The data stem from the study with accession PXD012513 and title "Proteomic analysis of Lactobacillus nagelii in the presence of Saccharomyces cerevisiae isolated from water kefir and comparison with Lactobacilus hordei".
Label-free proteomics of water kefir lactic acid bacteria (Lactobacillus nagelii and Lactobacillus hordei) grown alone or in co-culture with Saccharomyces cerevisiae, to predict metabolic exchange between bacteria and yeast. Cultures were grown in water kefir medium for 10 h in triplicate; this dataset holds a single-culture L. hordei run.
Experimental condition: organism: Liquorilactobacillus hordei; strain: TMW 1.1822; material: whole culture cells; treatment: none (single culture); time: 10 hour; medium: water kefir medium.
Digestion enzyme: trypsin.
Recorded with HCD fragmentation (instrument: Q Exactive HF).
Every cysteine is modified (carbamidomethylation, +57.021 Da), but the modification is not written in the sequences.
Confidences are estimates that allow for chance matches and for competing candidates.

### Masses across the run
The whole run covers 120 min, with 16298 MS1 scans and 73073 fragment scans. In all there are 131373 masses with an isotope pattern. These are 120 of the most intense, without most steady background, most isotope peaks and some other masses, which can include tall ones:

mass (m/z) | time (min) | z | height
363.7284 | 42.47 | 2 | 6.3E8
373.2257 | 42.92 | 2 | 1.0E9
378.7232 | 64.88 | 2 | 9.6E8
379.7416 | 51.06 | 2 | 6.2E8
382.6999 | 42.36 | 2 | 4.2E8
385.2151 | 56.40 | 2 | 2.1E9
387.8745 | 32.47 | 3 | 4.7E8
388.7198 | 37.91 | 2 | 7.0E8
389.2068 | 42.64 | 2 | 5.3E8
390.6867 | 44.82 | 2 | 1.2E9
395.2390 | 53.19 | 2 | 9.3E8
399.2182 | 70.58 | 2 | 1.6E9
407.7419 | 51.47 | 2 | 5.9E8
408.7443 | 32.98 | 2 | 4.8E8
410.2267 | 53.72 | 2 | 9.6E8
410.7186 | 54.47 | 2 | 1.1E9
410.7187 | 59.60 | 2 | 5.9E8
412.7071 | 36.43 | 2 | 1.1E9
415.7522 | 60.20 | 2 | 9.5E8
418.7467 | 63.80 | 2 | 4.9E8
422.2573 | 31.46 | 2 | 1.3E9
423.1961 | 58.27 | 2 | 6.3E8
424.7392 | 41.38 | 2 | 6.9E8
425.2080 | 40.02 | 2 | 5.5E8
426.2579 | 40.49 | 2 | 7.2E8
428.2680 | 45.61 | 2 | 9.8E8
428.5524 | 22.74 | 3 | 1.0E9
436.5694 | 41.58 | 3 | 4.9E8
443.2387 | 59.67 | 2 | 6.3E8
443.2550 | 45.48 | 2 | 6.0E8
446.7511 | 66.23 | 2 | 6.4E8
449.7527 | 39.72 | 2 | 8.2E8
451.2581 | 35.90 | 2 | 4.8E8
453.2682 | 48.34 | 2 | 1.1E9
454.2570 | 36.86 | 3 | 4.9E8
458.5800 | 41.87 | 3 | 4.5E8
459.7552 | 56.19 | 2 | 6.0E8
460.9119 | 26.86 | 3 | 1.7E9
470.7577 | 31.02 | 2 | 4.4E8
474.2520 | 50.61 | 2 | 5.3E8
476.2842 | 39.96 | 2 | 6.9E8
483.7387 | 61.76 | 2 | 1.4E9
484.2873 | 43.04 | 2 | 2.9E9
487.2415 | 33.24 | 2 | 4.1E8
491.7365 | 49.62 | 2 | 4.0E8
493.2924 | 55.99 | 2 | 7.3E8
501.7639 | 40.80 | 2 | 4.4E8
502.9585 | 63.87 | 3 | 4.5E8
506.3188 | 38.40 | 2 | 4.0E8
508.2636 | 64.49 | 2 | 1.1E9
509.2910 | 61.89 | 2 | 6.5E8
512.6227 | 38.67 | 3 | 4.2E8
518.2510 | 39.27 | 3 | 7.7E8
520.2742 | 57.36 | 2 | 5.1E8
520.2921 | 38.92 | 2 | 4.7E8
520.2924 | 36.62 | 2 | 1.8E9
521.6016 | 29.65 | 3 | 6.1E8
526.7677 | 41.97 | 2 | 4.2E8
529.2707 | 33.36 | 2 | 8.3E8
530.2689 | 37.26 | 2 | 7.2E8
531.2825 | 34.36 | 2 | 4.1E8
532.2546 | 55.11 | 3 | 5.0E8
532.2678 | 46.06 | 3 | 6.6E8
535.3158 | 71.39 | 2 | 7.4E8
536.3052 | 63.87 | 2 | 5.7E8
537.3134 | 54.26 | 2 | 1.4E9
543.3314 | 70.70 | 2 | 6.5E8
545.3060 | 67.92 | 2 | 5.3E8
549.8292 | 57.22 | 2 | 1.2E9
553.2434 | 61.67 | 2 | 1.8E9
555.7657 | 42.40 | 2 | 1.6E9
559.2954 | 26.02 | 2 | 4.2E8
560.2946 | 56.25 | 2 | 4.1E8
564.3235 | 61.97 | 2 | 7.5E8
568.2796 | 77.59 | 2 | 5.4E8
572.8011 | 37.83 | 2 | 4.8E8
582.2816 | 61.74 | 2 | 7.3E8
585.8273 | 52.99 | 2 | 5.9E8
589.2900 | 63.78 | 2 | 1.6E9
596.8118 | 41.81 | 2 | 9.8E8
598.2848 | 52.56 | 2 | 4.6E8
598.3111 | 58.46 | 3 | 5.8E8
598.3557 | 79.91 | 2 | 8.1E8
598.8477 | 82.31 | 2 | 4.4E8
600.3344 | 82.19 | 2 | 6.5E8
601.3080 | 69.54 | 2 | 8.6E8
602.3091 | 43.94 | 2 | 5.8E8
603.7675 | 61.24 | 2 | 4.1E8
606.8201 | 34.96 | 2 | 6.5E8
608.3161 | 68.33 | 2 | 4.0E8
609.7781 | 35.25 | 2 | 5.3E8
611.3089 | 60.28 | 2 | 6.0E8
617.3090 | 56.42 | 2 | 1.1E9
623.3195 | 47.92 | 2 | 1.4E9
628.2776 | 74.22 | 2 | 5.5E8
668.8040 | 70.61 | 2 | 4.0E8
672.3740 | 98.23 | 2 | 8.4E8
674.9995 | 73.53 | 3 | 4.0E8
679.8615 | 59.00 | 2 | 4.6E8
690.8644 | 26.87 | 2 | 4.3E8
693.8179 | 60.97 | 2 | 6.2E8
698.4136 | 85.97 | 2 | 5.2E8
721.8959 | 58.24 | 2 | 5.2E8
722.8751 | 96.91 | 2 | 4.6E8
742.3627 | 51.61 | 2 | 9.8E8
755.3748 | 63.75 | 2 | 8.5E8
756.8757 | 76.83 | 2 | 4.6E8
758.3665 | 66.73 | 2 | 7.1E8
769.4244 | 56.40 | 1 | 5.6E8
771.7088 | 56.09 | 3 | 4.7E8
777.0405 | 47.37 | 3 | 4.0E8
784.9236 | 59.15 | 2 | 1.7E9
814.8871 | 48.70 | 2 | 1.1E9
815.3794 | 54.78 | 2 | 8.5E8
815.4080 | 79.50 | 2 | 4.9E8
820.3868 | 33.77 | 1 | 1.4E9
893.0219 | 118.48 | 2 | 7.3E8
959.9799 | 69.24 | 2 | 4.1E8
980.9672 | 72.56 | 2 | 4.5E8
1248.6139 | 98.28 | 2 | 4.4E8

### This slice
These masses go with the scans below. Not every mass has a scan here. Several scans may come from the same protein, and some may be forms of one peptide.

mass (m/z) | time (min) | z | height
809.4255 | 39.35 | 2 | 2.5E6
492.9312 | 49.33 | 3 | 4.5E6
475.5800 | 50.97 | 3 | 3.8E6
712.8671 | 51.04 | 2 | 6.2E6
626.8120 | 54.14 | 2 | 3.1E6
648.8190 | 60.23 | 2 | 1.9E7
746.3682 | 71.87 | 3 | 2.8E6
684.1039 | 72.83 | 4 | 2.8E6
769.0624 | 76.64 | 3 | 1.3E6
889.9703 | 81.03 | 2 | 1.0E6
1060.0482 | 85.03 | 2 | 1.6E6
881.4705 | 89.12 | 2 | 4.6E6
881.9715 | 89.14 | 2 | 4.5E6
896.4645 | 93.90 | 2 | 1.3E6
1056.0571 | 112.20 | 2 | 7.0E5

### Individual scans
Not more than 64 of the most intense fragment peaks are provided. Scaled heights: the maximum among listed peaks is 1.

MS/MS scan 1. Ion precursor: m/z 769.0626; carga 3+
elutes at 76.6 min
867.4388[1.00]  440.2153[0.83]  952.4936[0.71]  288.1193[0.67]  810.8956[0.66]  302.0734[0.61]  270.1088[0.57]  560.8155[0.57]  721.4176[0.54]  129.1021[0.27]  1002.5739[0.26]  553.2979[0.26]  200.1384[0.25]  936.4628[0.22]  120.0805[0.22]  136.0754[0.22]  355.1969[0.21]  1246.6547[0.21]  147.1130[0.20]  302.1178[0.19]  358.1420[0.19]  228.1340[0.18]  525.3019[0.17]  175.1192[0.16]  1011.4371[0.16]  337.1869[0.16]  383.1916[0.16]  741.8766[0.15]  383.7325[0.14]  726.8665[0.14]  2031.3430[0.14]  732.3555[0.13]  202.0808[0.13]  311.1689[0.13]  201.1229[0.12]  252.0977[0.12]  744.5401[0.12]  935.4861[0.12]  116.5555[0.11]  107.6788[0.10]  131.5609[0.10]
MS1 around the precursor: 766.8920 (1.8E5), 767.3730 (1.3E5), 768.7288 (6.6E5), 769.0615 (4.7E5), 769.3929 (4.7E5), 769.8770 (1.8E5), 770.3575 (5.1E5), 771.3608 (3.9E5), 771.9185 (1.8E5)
Ion assignments:
147.11 → y1
1002.57 → y9
1246.65 → y11
810.90 → y15^2+
867.44 → y16^2+
952.49 → y18^2+
288.12 → b3
129.10 → y1-18
201.12 → y4-17^2+
270.11 → b3-18
383.19 → b4-18
440.22 → b5-18
553.30 → b6-18
136.08 → imm Y
Potential peptides:
1) EGTIGIISADTDEPYARPALSK via the M+1 peak | 90%
From: Reductase (BSQ49_09130, A0A3S6QQG4, Liquorilactobacillus hordei)

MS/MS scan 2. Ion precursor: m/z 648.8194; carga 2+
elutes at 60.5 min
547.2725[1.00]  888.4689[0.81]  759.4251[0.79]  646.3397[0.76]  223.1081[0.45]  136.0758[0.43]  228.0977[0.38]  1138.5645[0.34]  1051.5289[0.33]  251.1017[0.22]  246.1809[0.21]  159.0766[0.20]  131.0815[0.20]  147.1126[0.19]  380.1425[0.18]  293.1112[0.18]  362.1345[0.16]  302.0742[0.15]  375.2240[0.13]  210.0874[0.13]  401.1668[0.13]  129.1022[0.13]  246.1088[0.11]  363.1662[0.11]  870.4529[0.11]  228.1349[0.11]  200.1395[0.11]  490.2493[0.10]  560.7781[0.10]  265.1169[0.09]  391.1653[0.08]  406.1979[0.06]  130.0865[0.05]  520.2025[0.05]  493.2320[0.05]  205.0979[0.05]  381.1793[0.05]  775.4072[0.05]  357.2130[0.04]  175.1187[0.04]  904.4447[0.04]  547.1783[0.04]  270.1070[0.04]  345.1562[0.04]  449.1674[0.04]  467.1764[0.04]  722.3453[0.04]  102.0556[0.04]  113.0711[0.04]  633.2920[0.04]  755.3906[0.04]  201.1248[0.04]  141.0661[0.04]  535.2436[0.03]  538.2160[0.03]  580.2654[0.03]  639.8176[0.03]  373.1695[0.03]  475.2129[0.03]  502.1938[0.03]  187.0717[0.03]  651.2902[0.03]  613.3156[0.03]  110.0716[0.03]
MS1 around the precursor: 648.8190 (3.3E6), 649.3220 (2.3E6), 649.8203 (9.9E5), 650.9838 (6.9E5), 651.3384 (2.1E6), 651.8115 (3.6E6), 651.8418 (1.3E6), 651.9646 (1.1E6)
Ion assignments:
147.11 → y1
246.18 → y2
375.22 → y3
490.25 → y4
547.27 → y5
646.34 → y6
759.43 → y7
888.47 → y8
1051.53 → y9
1138.56 → y10
159.08 → b2
246.11 → b3
538.22 → b5
129.10 → y1-18
130.09 → y1-17
357.21 → y3-18
870.45 → y8-18
560.78 → y10-18^2+
141.07 → b2-18
228.10 → b3-18
391.17 → b4-18
520.20 → b5-18
633.29 → b6-18
131.08 → a2
639.82 → precursor-18^2+
223.11 → internal-SY-28
251.10 → internal-SY
265.12 → internal-YE-28
293.11 → internal-YE
362.13 → internal-SYE-18
380.14 → internal-SYE
401.17 → internal-VGDE
406.20 → internal-YEL
467.18 → internal-SSYE
493.23 → internal-SYEL
102.06 → imm E
136.08 → imm Y
Potential peptides:
1) ASSYELVGDEVK | 99%
From: Reductase (BSQ49_09130, A0A3S6QQG4, Liquorilactobacillus hordei)

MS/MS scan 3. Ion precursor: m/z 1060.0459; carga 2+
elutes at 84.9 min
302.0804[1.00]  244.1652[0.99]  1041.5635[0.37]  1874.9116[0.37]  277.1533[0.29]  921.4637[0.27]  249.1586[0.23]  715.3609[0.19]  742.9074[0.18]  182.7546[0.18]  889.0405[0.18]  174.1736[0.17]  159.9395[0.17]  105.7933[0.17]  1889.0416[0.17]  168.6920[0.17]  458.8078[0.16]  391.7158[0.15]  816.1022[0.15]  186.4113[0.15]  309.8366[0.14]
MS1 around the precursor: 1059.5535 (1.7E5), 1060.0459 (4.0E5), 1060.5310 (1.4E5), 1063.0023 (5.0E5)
Ion assignments: -
Potential peptides: not identified

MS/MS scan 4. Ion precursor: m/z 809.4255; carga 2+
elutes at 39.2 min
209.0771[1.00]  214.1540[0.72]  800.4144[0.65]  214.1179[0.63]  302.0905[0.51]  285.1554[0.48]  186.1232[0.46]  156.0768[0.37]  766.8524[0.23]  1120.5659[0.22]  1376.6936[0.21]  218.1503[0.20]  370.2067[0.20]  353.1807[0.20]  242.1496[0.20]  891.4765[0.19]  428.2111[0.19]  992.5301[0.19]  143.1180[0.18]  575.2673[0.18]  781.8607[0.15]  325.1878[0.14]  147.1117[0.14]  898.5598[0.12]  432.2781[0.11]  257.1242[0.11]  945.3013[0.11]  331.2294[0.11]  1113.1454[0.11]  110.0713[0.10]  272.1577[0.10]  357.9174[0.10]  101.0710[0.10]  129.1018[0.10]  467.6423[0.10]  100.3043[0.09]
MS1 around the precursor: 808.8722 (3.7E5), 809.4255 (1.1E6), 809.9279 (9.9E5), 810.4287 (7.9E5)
Ion assignments:
147.11 → y1
218.15 → y2
331.23 → y3
432.28 → y4
891.48 → y8
992.53 → y9
1120.57 → y10
1376.69 → y13
242.15 → b2
370.21 → b4
129.10 → y1-18
353.18 → b4-17
101.07 → a1
214.15 → a2
800.41 → precursor-18^2+
257.12 → internal-GAQ
Potential peptides:
1) QIGAQQTTTQETIAK | 99%
From: Glutamate ABC transporter substrate-binding protein (BSQ49_08930, A0A3Q8CT92, Liquorilactobacillus hordei)

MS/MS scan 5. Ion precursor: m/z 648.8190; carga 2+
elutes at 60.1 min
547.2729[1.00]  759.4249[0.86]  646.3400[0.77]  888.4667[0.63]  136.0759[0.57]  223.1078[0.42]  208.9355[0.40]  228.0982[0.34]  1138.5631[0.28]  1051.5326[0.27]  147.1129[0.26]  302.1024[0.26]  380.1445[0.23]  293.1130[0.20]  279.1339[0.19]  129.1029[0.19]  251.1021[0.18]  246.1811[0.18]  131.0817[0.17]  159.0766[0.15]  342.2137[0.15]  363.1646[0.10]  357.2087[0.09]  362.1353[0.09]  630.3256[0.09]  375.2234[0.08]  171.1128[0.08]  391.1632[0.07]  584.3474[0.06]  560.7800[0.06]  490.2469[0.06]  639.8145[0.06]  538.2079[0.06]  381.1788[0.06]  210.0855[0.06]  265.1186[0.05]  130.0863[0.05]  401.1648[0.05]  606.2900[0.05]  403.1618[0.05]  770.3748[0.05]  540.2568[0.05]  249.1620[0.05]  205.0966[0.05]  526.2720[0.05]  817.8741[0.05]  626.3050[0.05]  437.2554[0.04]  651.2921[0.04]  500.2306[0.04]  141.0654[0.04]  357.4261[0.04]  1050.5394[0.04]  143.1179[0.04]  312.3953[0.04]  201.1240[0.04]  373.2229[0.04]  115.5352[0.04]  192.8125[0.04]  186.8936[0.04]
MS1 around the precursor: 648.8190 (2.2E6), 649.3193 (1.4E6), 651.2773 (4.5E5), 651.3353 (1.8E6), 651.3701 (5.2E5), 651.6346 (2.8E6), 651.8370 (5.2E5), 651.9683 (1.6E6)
Same precursor as scan 2 and at about the same time. The peaks in common include scan 2's y3, y4, y5, y6, y7, y8, y9 and y10.
Ion assignments:
147.11 → y1
246.18 → y2
375.22 → y3
490.25 → y4
547.27 → y5
646.34 → y6
759.42 → y7
888.47 → y8
1051.53 → y9
526.27 → y9^2+
1138.56 → y10
159.08 → b2
651.29 → b6
129.10 → y1-18
130.09 → y1-17
560.78 → y10-18^2+
141.07 → b2-18
228.10 → b3-18
391.16 → b4-18
131.08 → a2
639.81 → precursor-18^2+
223.11 → internal-SY-28
251.10 → internal-SY
265.12 → internal-YE-28
293.11 → internal-YE
362.14 → internal-SYE-18
380.14 → internal-SYE
401.16 → internal-VGDE
136.08 → imm Y
Potential peptides:
1) ASSYELVGDEVK | 99%
From: Reductase (BSQ49_09130, A0A3S6QQG4, Liquorilactobacillus hordei)

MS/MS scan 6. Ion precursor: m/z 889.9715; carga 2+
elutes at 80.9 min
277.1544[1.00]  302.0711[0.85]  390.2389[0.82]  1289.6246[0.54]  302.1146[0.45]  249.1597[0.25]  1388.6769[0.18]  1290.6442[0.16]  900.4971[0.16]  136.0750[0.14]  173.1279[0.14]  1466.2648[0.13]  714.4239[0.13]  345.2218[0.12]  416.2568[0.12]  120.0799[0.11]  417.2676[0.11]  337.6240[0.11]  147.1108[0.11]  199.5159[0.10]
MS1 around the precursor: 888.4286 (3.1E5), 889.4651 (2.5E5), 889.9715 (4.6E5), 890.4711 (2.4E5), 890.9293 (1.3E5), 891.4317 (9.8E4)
Ion assignments:
345.22 → y3
416.26 → y4
714.42 → y7
900.50 → y9
1289.62 → y14
1388.68 → y15
277.15 → b2
390.24 → b3
249.16 → a2
136.08 → imm Y
Potential peptides:
1) YLIVGGGM(ox)AADQAVAGIR via the M+1 peak | 90%
From: Reductase (BSQ49_09130, A0A3S6QQG4, Liquorilactobacillus hordei)

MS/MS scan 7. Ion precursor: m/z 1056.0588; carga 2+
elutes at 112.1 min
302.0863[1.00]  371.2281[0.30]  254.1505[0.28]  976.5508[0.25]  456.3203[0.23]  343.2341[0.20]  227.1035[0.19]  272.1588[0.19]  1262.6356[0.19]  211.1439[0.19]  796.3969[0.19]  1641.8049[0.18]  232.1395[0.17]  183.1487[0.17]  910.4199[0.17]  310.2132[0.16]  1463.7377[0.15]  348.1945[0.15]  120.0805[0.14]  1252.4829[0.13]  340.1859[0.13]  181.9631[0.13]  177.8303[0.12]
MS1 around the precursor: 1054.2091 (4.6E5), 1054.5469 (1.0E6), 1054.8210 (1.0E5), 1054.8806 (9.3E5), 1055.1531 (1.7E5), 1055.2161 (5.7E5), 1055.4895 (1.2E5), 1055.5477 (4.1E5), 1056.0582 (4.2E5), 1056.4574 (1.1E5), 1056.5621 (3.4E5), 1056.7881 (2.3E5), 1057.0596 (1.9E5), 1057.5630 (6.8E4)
Ion assignments:
456.32 → y4
976.55 → y8
1641.80 → y15
272.16 → b3
371.23 → b4
254.15 → b3-18
343.23 → a4
310.21 → internal-PIV
120.08 → imm F
Potential peptides:
1) GTLVVGTSADYAPFEFPIVK | 90%
From: Glutamate ABC transporter substrate-binding protein (BSQ49_08930, A0A3Q8CT92, Liquorilactobacillus hordei)

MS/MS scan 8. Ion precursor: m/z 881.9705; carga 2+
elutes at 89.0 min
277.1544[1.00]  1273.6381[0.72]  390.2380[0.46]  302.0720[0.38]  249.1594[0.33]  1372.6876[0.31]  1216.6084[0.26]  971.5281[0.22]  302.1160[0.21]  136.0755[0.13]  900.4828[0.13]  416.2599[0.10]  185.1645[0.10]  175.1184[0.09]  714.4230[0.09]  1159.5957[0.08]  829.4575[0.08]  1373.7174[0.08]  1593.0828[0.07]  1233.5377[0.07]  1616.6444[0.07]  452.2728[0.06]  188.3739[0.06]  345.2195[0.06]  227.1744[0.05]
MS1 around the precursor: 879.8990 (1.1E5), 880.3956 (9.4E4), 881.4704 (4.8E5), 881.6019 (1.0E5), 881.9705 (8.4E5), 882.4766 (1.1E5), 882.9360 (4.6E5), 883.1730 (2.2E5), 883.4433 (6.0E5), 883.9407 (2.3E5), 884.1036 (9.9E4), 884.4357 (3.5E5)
Ion assignments:
175.12 → y1
345.22 → y3
416.26 → y4
714.42 → y7
829.46 → y8
900.48 → y9
971.53 → y10
1159.60 → y12
1216.61 → y13
1273.64 → y14
1372.69 → y15
277.15 → b2
390.24 → b3
249.16 → a2
227.17 → internal-LI
136.08 → imm Y
Potential peptides:
1) YLIVGGGMAADQAVAGIR via the M+1 peak | 99%
From: Reductase (BSQ49_09130, A0A3S6QQG4, Liquorilactobacillus hordei)

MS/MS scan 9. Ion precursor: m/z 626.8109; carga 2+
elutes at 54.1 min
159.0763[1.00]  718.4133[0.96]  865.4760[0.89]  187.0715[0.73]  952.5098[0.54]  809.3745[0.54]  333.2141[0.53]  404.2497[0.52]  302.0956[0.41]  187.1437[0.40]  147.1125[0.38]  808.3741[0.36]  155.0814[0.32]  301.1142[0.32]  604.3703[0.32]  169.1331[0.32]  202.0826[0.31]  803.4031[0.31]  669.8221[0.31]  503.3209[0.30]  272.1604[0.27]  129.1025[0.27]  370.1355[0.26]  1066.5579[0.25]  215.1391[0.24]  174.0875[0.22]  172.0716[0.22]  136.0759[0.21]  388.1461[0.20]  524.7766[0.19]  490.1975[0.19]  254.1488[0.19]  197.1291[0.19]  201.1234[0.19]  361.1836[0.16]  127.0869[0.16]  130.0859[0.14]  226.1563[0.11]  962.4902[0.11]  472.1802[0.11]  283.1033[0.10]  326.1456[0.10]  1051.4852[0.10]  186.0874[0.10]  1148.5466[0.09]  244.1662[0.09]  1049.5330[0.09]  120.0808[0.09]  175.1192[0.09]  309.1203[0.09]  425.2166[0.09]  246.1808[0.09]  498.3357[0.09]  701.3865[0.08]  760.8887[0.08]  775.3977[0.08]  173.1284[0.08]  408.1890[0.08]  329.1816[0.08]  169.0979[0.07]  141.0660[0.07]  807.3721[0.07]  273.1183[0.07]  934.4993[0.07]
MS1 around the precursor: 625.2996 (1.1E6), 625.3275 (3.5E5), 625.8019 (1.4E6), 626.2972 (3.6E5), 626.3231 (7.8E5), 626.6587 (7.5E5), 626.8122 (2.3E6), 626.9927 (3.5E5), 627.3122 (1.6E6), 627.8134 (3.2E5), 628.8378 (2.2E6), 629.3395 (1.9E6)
Ion assignments:
147.11 → y1
246.18 → y2
333.21 → y3
404.25 → y4
503.32 → y5
604.37 → y6
718.41 → y7
865.48 → y8
952.51 → y9
1066.56 → y10
187.07 → b2
301.11 → b3
388.15 → b4
129.10 → y1-18
130.09 → y1-17
701.39 → y7-17
934.50 → y9-18
1049.53 → y10-17
524.78 → y10-18^2+
283.10 → b3-18
370.14 → b4-18
159.08 → a2
273.12 → a3
173.13 → internal-TV-28
174.09 → internal-NS-28
186.09 → internal-AN
201.12 → internal-TV
202.08 → internal-NS
254.15 → internal-TVA-18
272.16 → internal-TVA
120.08 → imm F
Potential peptides:
1) DANSFNTVASVK | 99%
From: Glutamate ABC transporter substrate-binding protein (BSQ49_08930, A0A3Q8CT92, Liquorilactobacillus hordei)

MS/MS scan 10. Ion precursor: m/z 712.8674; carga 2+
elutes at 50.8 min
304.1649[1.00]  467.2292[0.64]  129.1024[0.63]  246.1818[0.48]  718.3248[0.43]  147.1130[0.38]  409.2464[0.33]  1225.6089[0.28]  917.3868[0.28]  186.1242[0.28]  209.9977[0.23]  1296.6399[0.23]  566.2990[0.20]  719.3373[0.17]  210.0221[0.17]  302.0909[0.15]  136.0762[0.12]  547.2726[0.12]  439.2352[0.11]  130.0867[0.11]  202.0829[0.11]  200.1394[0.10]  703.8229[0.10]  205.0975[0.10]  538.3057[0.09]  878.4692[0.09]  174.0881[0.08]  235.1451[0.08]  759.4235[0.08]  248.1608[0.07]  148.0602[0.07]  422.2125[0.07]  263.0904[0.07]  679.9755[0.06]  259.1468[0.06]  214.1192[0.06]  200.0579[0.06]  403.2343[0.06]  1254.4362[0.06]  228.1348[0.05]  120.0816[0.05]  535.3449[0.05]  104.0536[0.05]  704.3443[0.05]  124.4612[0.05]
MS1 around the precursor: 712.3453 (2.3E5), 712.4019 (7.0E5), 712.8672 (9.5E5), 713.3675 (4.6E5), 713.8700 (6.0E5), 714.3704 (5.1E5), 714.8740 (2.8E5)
Compared with scan 2, the neutral mass is about 128.10 Da heavier. The peaks in common include scan 2's y1, y2, y5 and y7.
Ion assignments:
147.11 → y1
246.18 → y2
547.27 → y5
759.42 → y7
1225.61 → y11
1296.64 → y12
200.14 → b2
878.47 → b8
129.10 → y1-18
130.09 → y1-17
704.34 → precursor-17^2+
136.08 → imm Y
Potential peptides:
1) KASSYELVGDEVK | 99%
From: Reductase (BSQ49_09130, A0A3S6QQG4, Liquorilactobacillus hordei)

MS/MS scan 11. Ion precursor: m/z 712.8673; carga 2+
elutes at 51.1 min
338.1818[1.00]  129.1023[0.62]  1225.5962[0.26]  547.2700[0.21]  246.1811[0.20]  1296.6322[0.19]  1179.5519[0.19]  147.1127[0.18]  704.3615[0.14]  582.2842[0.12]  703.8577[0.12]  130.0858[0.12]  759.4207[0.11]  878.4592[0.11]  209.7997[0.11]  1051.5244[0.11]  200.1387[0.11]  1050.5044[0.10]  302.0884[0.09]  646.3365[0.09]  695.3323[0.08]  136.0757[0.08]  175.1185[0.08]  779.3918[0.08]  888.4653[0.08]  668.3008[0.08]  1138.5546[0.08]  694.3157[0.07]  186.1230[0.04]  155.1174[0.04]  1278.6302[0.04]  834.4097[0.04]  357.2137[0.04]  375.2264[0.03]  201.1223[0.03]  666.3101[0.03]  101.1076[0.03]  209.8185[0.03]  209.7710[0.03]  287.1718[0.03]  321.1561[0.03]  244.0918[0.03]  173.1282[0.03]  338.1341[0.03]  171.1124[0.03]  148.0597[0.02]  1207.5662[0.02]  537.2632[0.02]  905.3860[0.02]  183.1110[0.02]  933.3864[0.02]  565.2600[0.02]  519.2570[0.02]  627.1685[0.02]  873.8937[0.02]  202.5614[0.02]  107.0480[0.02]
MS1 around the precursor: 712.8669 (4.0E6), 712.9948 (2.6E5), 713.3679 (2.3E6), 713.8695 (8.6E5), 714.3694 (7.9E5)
Same precursor as scan 10 and at about the same time. The peaks in common include scan 10's b2, b8, y1, y2, y5, y7, y11 and y12.
Ion assignments:
147.11 → y1
246.18 → y2
375.23 → y3
547.27 → y5
646.34 → y6
759.42 → y7
888.47 → y8
1051.52 → y9
1138.55 → y10
1225.60 → y11
1296.63 → y12
200.14 → b2
287.17 → b3
537.26 → b5
666.31 → b6
779.39 → b7
878.46 → b8
1050.50 → b10
1179.55 → b11
1278.63 → b12
129.10 → y1-18
130.09 → y1-17
357.21 → y3-18
1207.57 → y11-18
183.11 → b2-17
519.26 → b5-18
101.11 → a1
703.86 → precursor-18^2+
704.36 → precursor-17^2+
338.13 → internal-SSY
136.08 → imm Y
Potential peptides:
1) KASSYELVGDEVK | 99%
From: Reductase (BSQ49_09130, A0A3S6QQG4, Liquorilactobacillus hordei)

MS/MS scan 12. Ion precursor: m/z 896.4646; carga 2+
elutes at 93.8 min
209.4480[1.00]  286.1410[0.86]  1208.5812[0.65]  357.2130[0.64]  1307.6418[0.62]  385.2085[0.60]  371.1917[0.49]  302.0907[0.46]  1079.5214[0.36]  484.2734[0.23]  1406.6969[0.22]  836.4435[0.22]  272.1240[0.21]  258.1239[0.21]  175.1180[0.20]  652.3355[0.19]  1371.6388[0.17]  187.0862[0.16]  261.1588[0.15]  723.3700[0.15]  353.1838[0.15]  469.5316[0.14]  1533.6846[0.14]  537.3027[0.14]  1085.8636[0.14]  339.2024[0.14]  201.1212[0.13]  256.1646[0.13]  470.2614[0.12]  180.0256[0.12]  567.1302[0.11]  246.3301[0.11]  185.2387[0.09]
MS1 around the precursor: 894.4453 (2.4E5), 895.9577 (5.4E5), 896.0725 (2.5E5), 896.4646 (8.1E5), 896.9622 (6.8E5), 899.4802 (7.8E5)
Ion assignments:
537.30 → y4
652.34 → y5
723.37 → y6
836.44 → y7
1079.52 → y9
1208.58 → y10
1307.64 → y11
1406.70 → y12
286.14 → b3
385.21 → b4
484.27 → b5
201.12 → a2
357.21 → a4
256.16 → internal-GVV
272.12 → internal-DGV
371.19 → internal-DGVV
Potential peptides:
1) LDGVVVENEIADNYLK via the M+1 peak | 99%
From: Glutamate ABC transporter substrate-binding protein (BSQ49_08930, A0A3Q8CT92, Liquorilactobacillus hordei)

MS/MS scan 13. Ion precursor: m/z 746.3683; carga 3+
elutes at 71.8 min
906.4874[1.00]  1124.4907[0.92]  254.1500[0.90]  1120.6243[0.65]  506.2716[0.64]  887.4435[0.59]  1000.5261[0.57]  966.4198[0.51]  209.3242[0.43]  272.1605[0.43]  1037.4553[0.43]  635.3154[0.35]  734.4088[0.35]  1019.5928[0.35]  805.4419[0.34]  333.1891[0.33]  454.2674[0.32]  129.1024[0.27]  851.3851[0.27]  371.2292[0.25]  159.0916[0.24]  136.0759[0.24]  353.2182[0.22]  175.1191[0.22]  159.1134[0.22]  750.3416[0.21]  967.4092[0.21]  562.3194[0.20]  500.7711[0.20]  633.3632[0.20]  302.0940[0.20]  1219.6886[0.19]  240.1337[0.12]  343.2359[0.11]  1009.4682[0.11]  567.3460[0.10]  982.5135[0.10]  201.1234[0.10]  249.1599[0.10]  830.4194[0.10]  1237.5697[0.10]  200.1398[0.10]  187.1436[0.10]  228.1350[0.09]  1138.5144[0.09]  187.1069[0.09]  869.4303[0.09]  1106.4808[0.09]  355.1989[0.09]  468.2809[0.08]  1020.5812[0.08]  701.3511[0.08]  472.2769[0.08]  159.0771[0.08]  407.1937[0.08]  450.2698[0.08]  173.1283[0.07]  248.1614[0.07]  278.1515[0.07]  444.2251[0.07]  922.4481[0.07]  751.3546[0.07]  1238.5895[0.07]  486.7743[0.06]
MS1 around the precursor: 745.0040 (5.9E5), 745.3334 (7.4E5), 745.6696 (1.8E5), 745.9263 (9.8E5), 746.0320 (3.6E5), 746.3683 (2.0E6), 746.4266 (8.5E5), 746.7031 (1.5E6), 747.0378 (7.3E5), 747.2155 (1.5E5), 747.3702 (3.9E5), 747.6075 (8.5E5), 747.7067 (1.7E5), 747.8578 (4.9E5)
Ion assignments:
175.12 → y1
506.27 → y4
635.32 → y5
750.34 → y6
851.39 → y7
966.42 → y8
1037.46 → y9
1124.49 → y10
1237.57 → y11
187.11 → b2
830.42 → b8
887.44 → b9
444.23 → b9^2+
1000.53 → b10
500.77 → b10^2+
1106.48 → y10-18
869.43 → b9-18
982.51 → b10-18
159.11 → a2
254.15 → internal-GTI-18
272.16 → internal-GTI
371.23 → internal-GIIS
136.08 → imm Y
Potential peptides:
1) SVDKEGTIGIISADTDEPYAR | 99%
From: Reductase (BSQ49_09130, A0A3S6QQG4, Liquorilactobacillus hordei)

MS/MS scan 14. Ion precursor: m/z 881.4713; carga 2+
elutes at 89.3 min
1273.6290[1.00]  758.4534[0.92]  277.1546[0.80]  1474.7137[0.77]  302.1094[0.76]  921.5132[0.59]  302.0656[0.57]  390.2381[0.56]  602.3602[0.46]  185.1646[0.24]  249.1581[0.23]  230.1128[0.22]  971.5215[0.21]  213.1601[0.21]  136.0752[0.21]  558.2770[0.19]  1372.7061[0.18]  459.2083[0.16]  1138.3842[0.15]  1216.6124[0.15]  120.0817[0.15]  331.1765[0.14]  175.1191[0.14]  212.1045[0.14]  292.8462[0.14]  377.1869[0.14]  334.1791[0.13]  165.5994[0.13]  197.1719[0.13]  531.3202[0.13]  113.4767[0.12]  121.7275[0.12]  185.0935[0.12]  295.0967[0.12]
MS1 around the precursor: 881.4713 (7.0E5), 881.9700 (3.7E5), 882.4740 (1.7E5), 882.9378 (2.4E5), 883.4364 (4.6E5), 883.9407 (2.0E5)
Ion assignments:
175.12 → y1
971.52 → y10
1216.61 → y13
1273.63 → y14
1372.71 → y15
277.15 → b2
390.24 → b3
1474.71 → b16
249.16 → a2
185.16 → internal-IV-28
213.16 → internal-IV
136.08 → imm Y
Potential peptides:
1) YLIVGGGMAADQAVAGIR | 90%
From: Reductase (BSQ49_09130, A0A3S6QQG4, Liquorilactobacillus hordei)

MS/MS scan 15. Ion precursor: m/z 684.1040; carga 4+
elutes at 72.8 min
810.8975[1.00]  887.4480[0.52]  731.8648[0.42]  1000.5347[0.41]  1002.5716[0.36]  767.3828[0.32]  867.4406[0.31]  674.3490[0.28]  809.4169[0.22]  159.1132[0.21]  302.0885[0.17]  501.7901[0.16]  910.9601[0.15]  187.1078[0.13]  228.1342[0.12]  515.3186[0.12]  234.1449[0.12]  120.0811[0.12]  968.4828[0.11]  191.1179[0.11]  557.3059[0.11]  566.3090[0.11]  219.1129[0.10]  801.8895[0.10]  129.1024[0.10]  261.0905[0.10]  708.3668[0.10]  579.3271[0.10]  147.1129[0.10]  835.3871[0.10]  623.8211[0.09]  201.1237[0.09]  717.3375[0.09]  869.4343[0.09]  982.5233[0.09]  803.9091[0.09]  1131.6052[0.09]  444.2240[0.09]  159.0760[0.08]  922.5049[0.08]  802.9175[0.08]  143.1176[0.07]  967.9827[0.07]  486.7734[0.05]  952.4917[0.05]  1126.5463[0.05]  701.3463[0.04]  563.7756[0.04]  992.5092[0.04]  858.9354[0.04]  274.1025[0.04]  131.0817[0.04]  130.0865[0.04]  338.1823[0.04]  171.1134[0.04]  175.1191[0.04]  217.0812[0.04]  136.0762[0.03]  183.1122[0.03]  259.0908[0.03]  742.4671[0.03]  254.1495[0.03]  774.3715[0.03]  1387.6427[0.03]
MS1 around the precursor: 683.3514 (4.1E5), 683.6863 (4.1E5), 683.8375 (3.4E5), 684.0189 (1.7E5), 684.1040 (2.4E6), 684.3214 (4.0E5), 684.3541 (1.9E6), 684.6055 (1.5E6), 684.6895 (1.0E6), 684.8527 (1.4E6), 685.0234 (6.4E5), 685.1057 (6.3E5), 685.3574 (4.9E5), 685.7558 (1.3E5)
Compared with scan 13, this peptide measures about 496.30 Da heavier. Shared peaks include scan 13's b2, b9, b9^2+ and b10. Shifted by that mass: scan 13's y4 to 1002.57 (y9 here), y5 to 1131.61 (y10 here).
Ion assignments:
147.11 → y1
234.14 → y2
515.32 → y5
742.47 → y7
1002.57 → y9
501.79 → y9^2+
1131.61 → y10
566.31 → y10^2+
623.82 → y11^2+
674.35 → y12^2+
731.86 → y13^2+
767.38 → y14^2+
810.90 → y15^2+
867.44 → y16^2+
952.49 → y18^2+
187.11 → b2
717.34 → b7
887.45 → b9
444.22 → b9^2+
1000.53 → b10
557.31 → b11^2+
801.89 → b16^2+
129.10 → y1-18
130.09 → y1-17
201.12 → y4-17^2+
858.94 → y16-17^2+
869.43 → b9-18
982.52 → b10-18
159.11 → a2
131.08 → internal-GT-28
143.12 → internal-IG-28
159.08 → internal-GT
171.11 → internal-IG
217.08 → internal-DT
274.10 → internal-SAD
136.08 → imm Y
Potential peptides:
1) SVDKEGTIGIISADTDEPYARPALSK | 99%
From: Reductase (BSQ49_09130, A0A3S6QQG4, Liquorilactobacillus hordei)

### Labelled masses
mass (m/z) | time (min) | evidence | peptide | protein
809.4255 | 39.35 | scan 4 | QIGAQQTTTQETIAK | Glutamate ABC transporter substrate-binding protein (A0A3Q8CT92)
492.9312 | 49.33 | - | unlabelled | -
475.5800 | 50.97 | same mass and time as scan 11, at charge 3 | KASSYELVGDEVK | Reductase (A0A3S6QQG4)
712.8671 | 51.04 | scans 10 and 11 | KASSYELVGDEVK | Reductase (A0A3S6QQG4)
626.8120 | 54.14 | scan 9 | DANSFNTVASVK | Glutamate ABC transporter substrate-binding protein (A0A3Q8CT92)
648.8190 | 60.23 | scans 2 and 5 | ASSYELVGDEVK | Reductase (A0A3S6QQG4)
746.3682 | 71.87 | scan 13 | SVDKEGTIGIISADTDEPYAR | Reductase (A0A3S6QQG4)
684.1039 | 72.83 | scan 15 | SVDKEGTIGIISADTDEPYARPALSK | Reductase (A0A3S6QQG4)
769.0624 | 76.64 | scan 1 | EGTIGIISADTDEPYARPALSK via the M+1 peak | Reductase (A0A3S6QQG4)
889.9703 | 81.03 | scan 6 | YLIVGGGM(ox)AADQAVAGIR via the M+1 peak | Reductase (A0A3S6QQG4)
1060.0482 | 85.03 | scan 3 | unlabelled | -
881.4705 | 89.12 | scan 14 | YLIVGGGMAADQAVAGIR | Reductase (A0A3S6QQG4)
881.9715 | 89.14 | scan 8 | YLIVGGGMAADQAVAGIR via the M+1 peak | Reductase (A0A3S6QQG4)
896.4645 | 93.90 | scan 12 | LDGVVVENEIADNYLK via the M+1 peak | Glutamate ABC transporter substrate-binding protein (A0A3Q8CT92)
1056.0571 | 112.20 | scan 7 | GTLVVGTSADYAPFEFPIVK | Glutamate ABC transporter substrate-binding protein (A0A3Q8CT92)

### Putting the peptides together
- Scans 1, 2, 5, 6, 8, 10, 11, 13, 14 and 15: 6 peptides of Reductase (BSQ49_09130, A0A3S6QQG4, Liquorilactobacillus hordei). These scans cover residues 10-53 and 209-221 of its 401 residues.
- Scans 4, 7, 9 and 12: 4 peptides of Glutamate ABC transporter substrate-binding protein (BSQ49_08930, A0A3Q8CT92, Liquorilactobacillus hordei). These scans cover residues 42-61, 141-152, 155-169 and 195-210 of its 276 residues.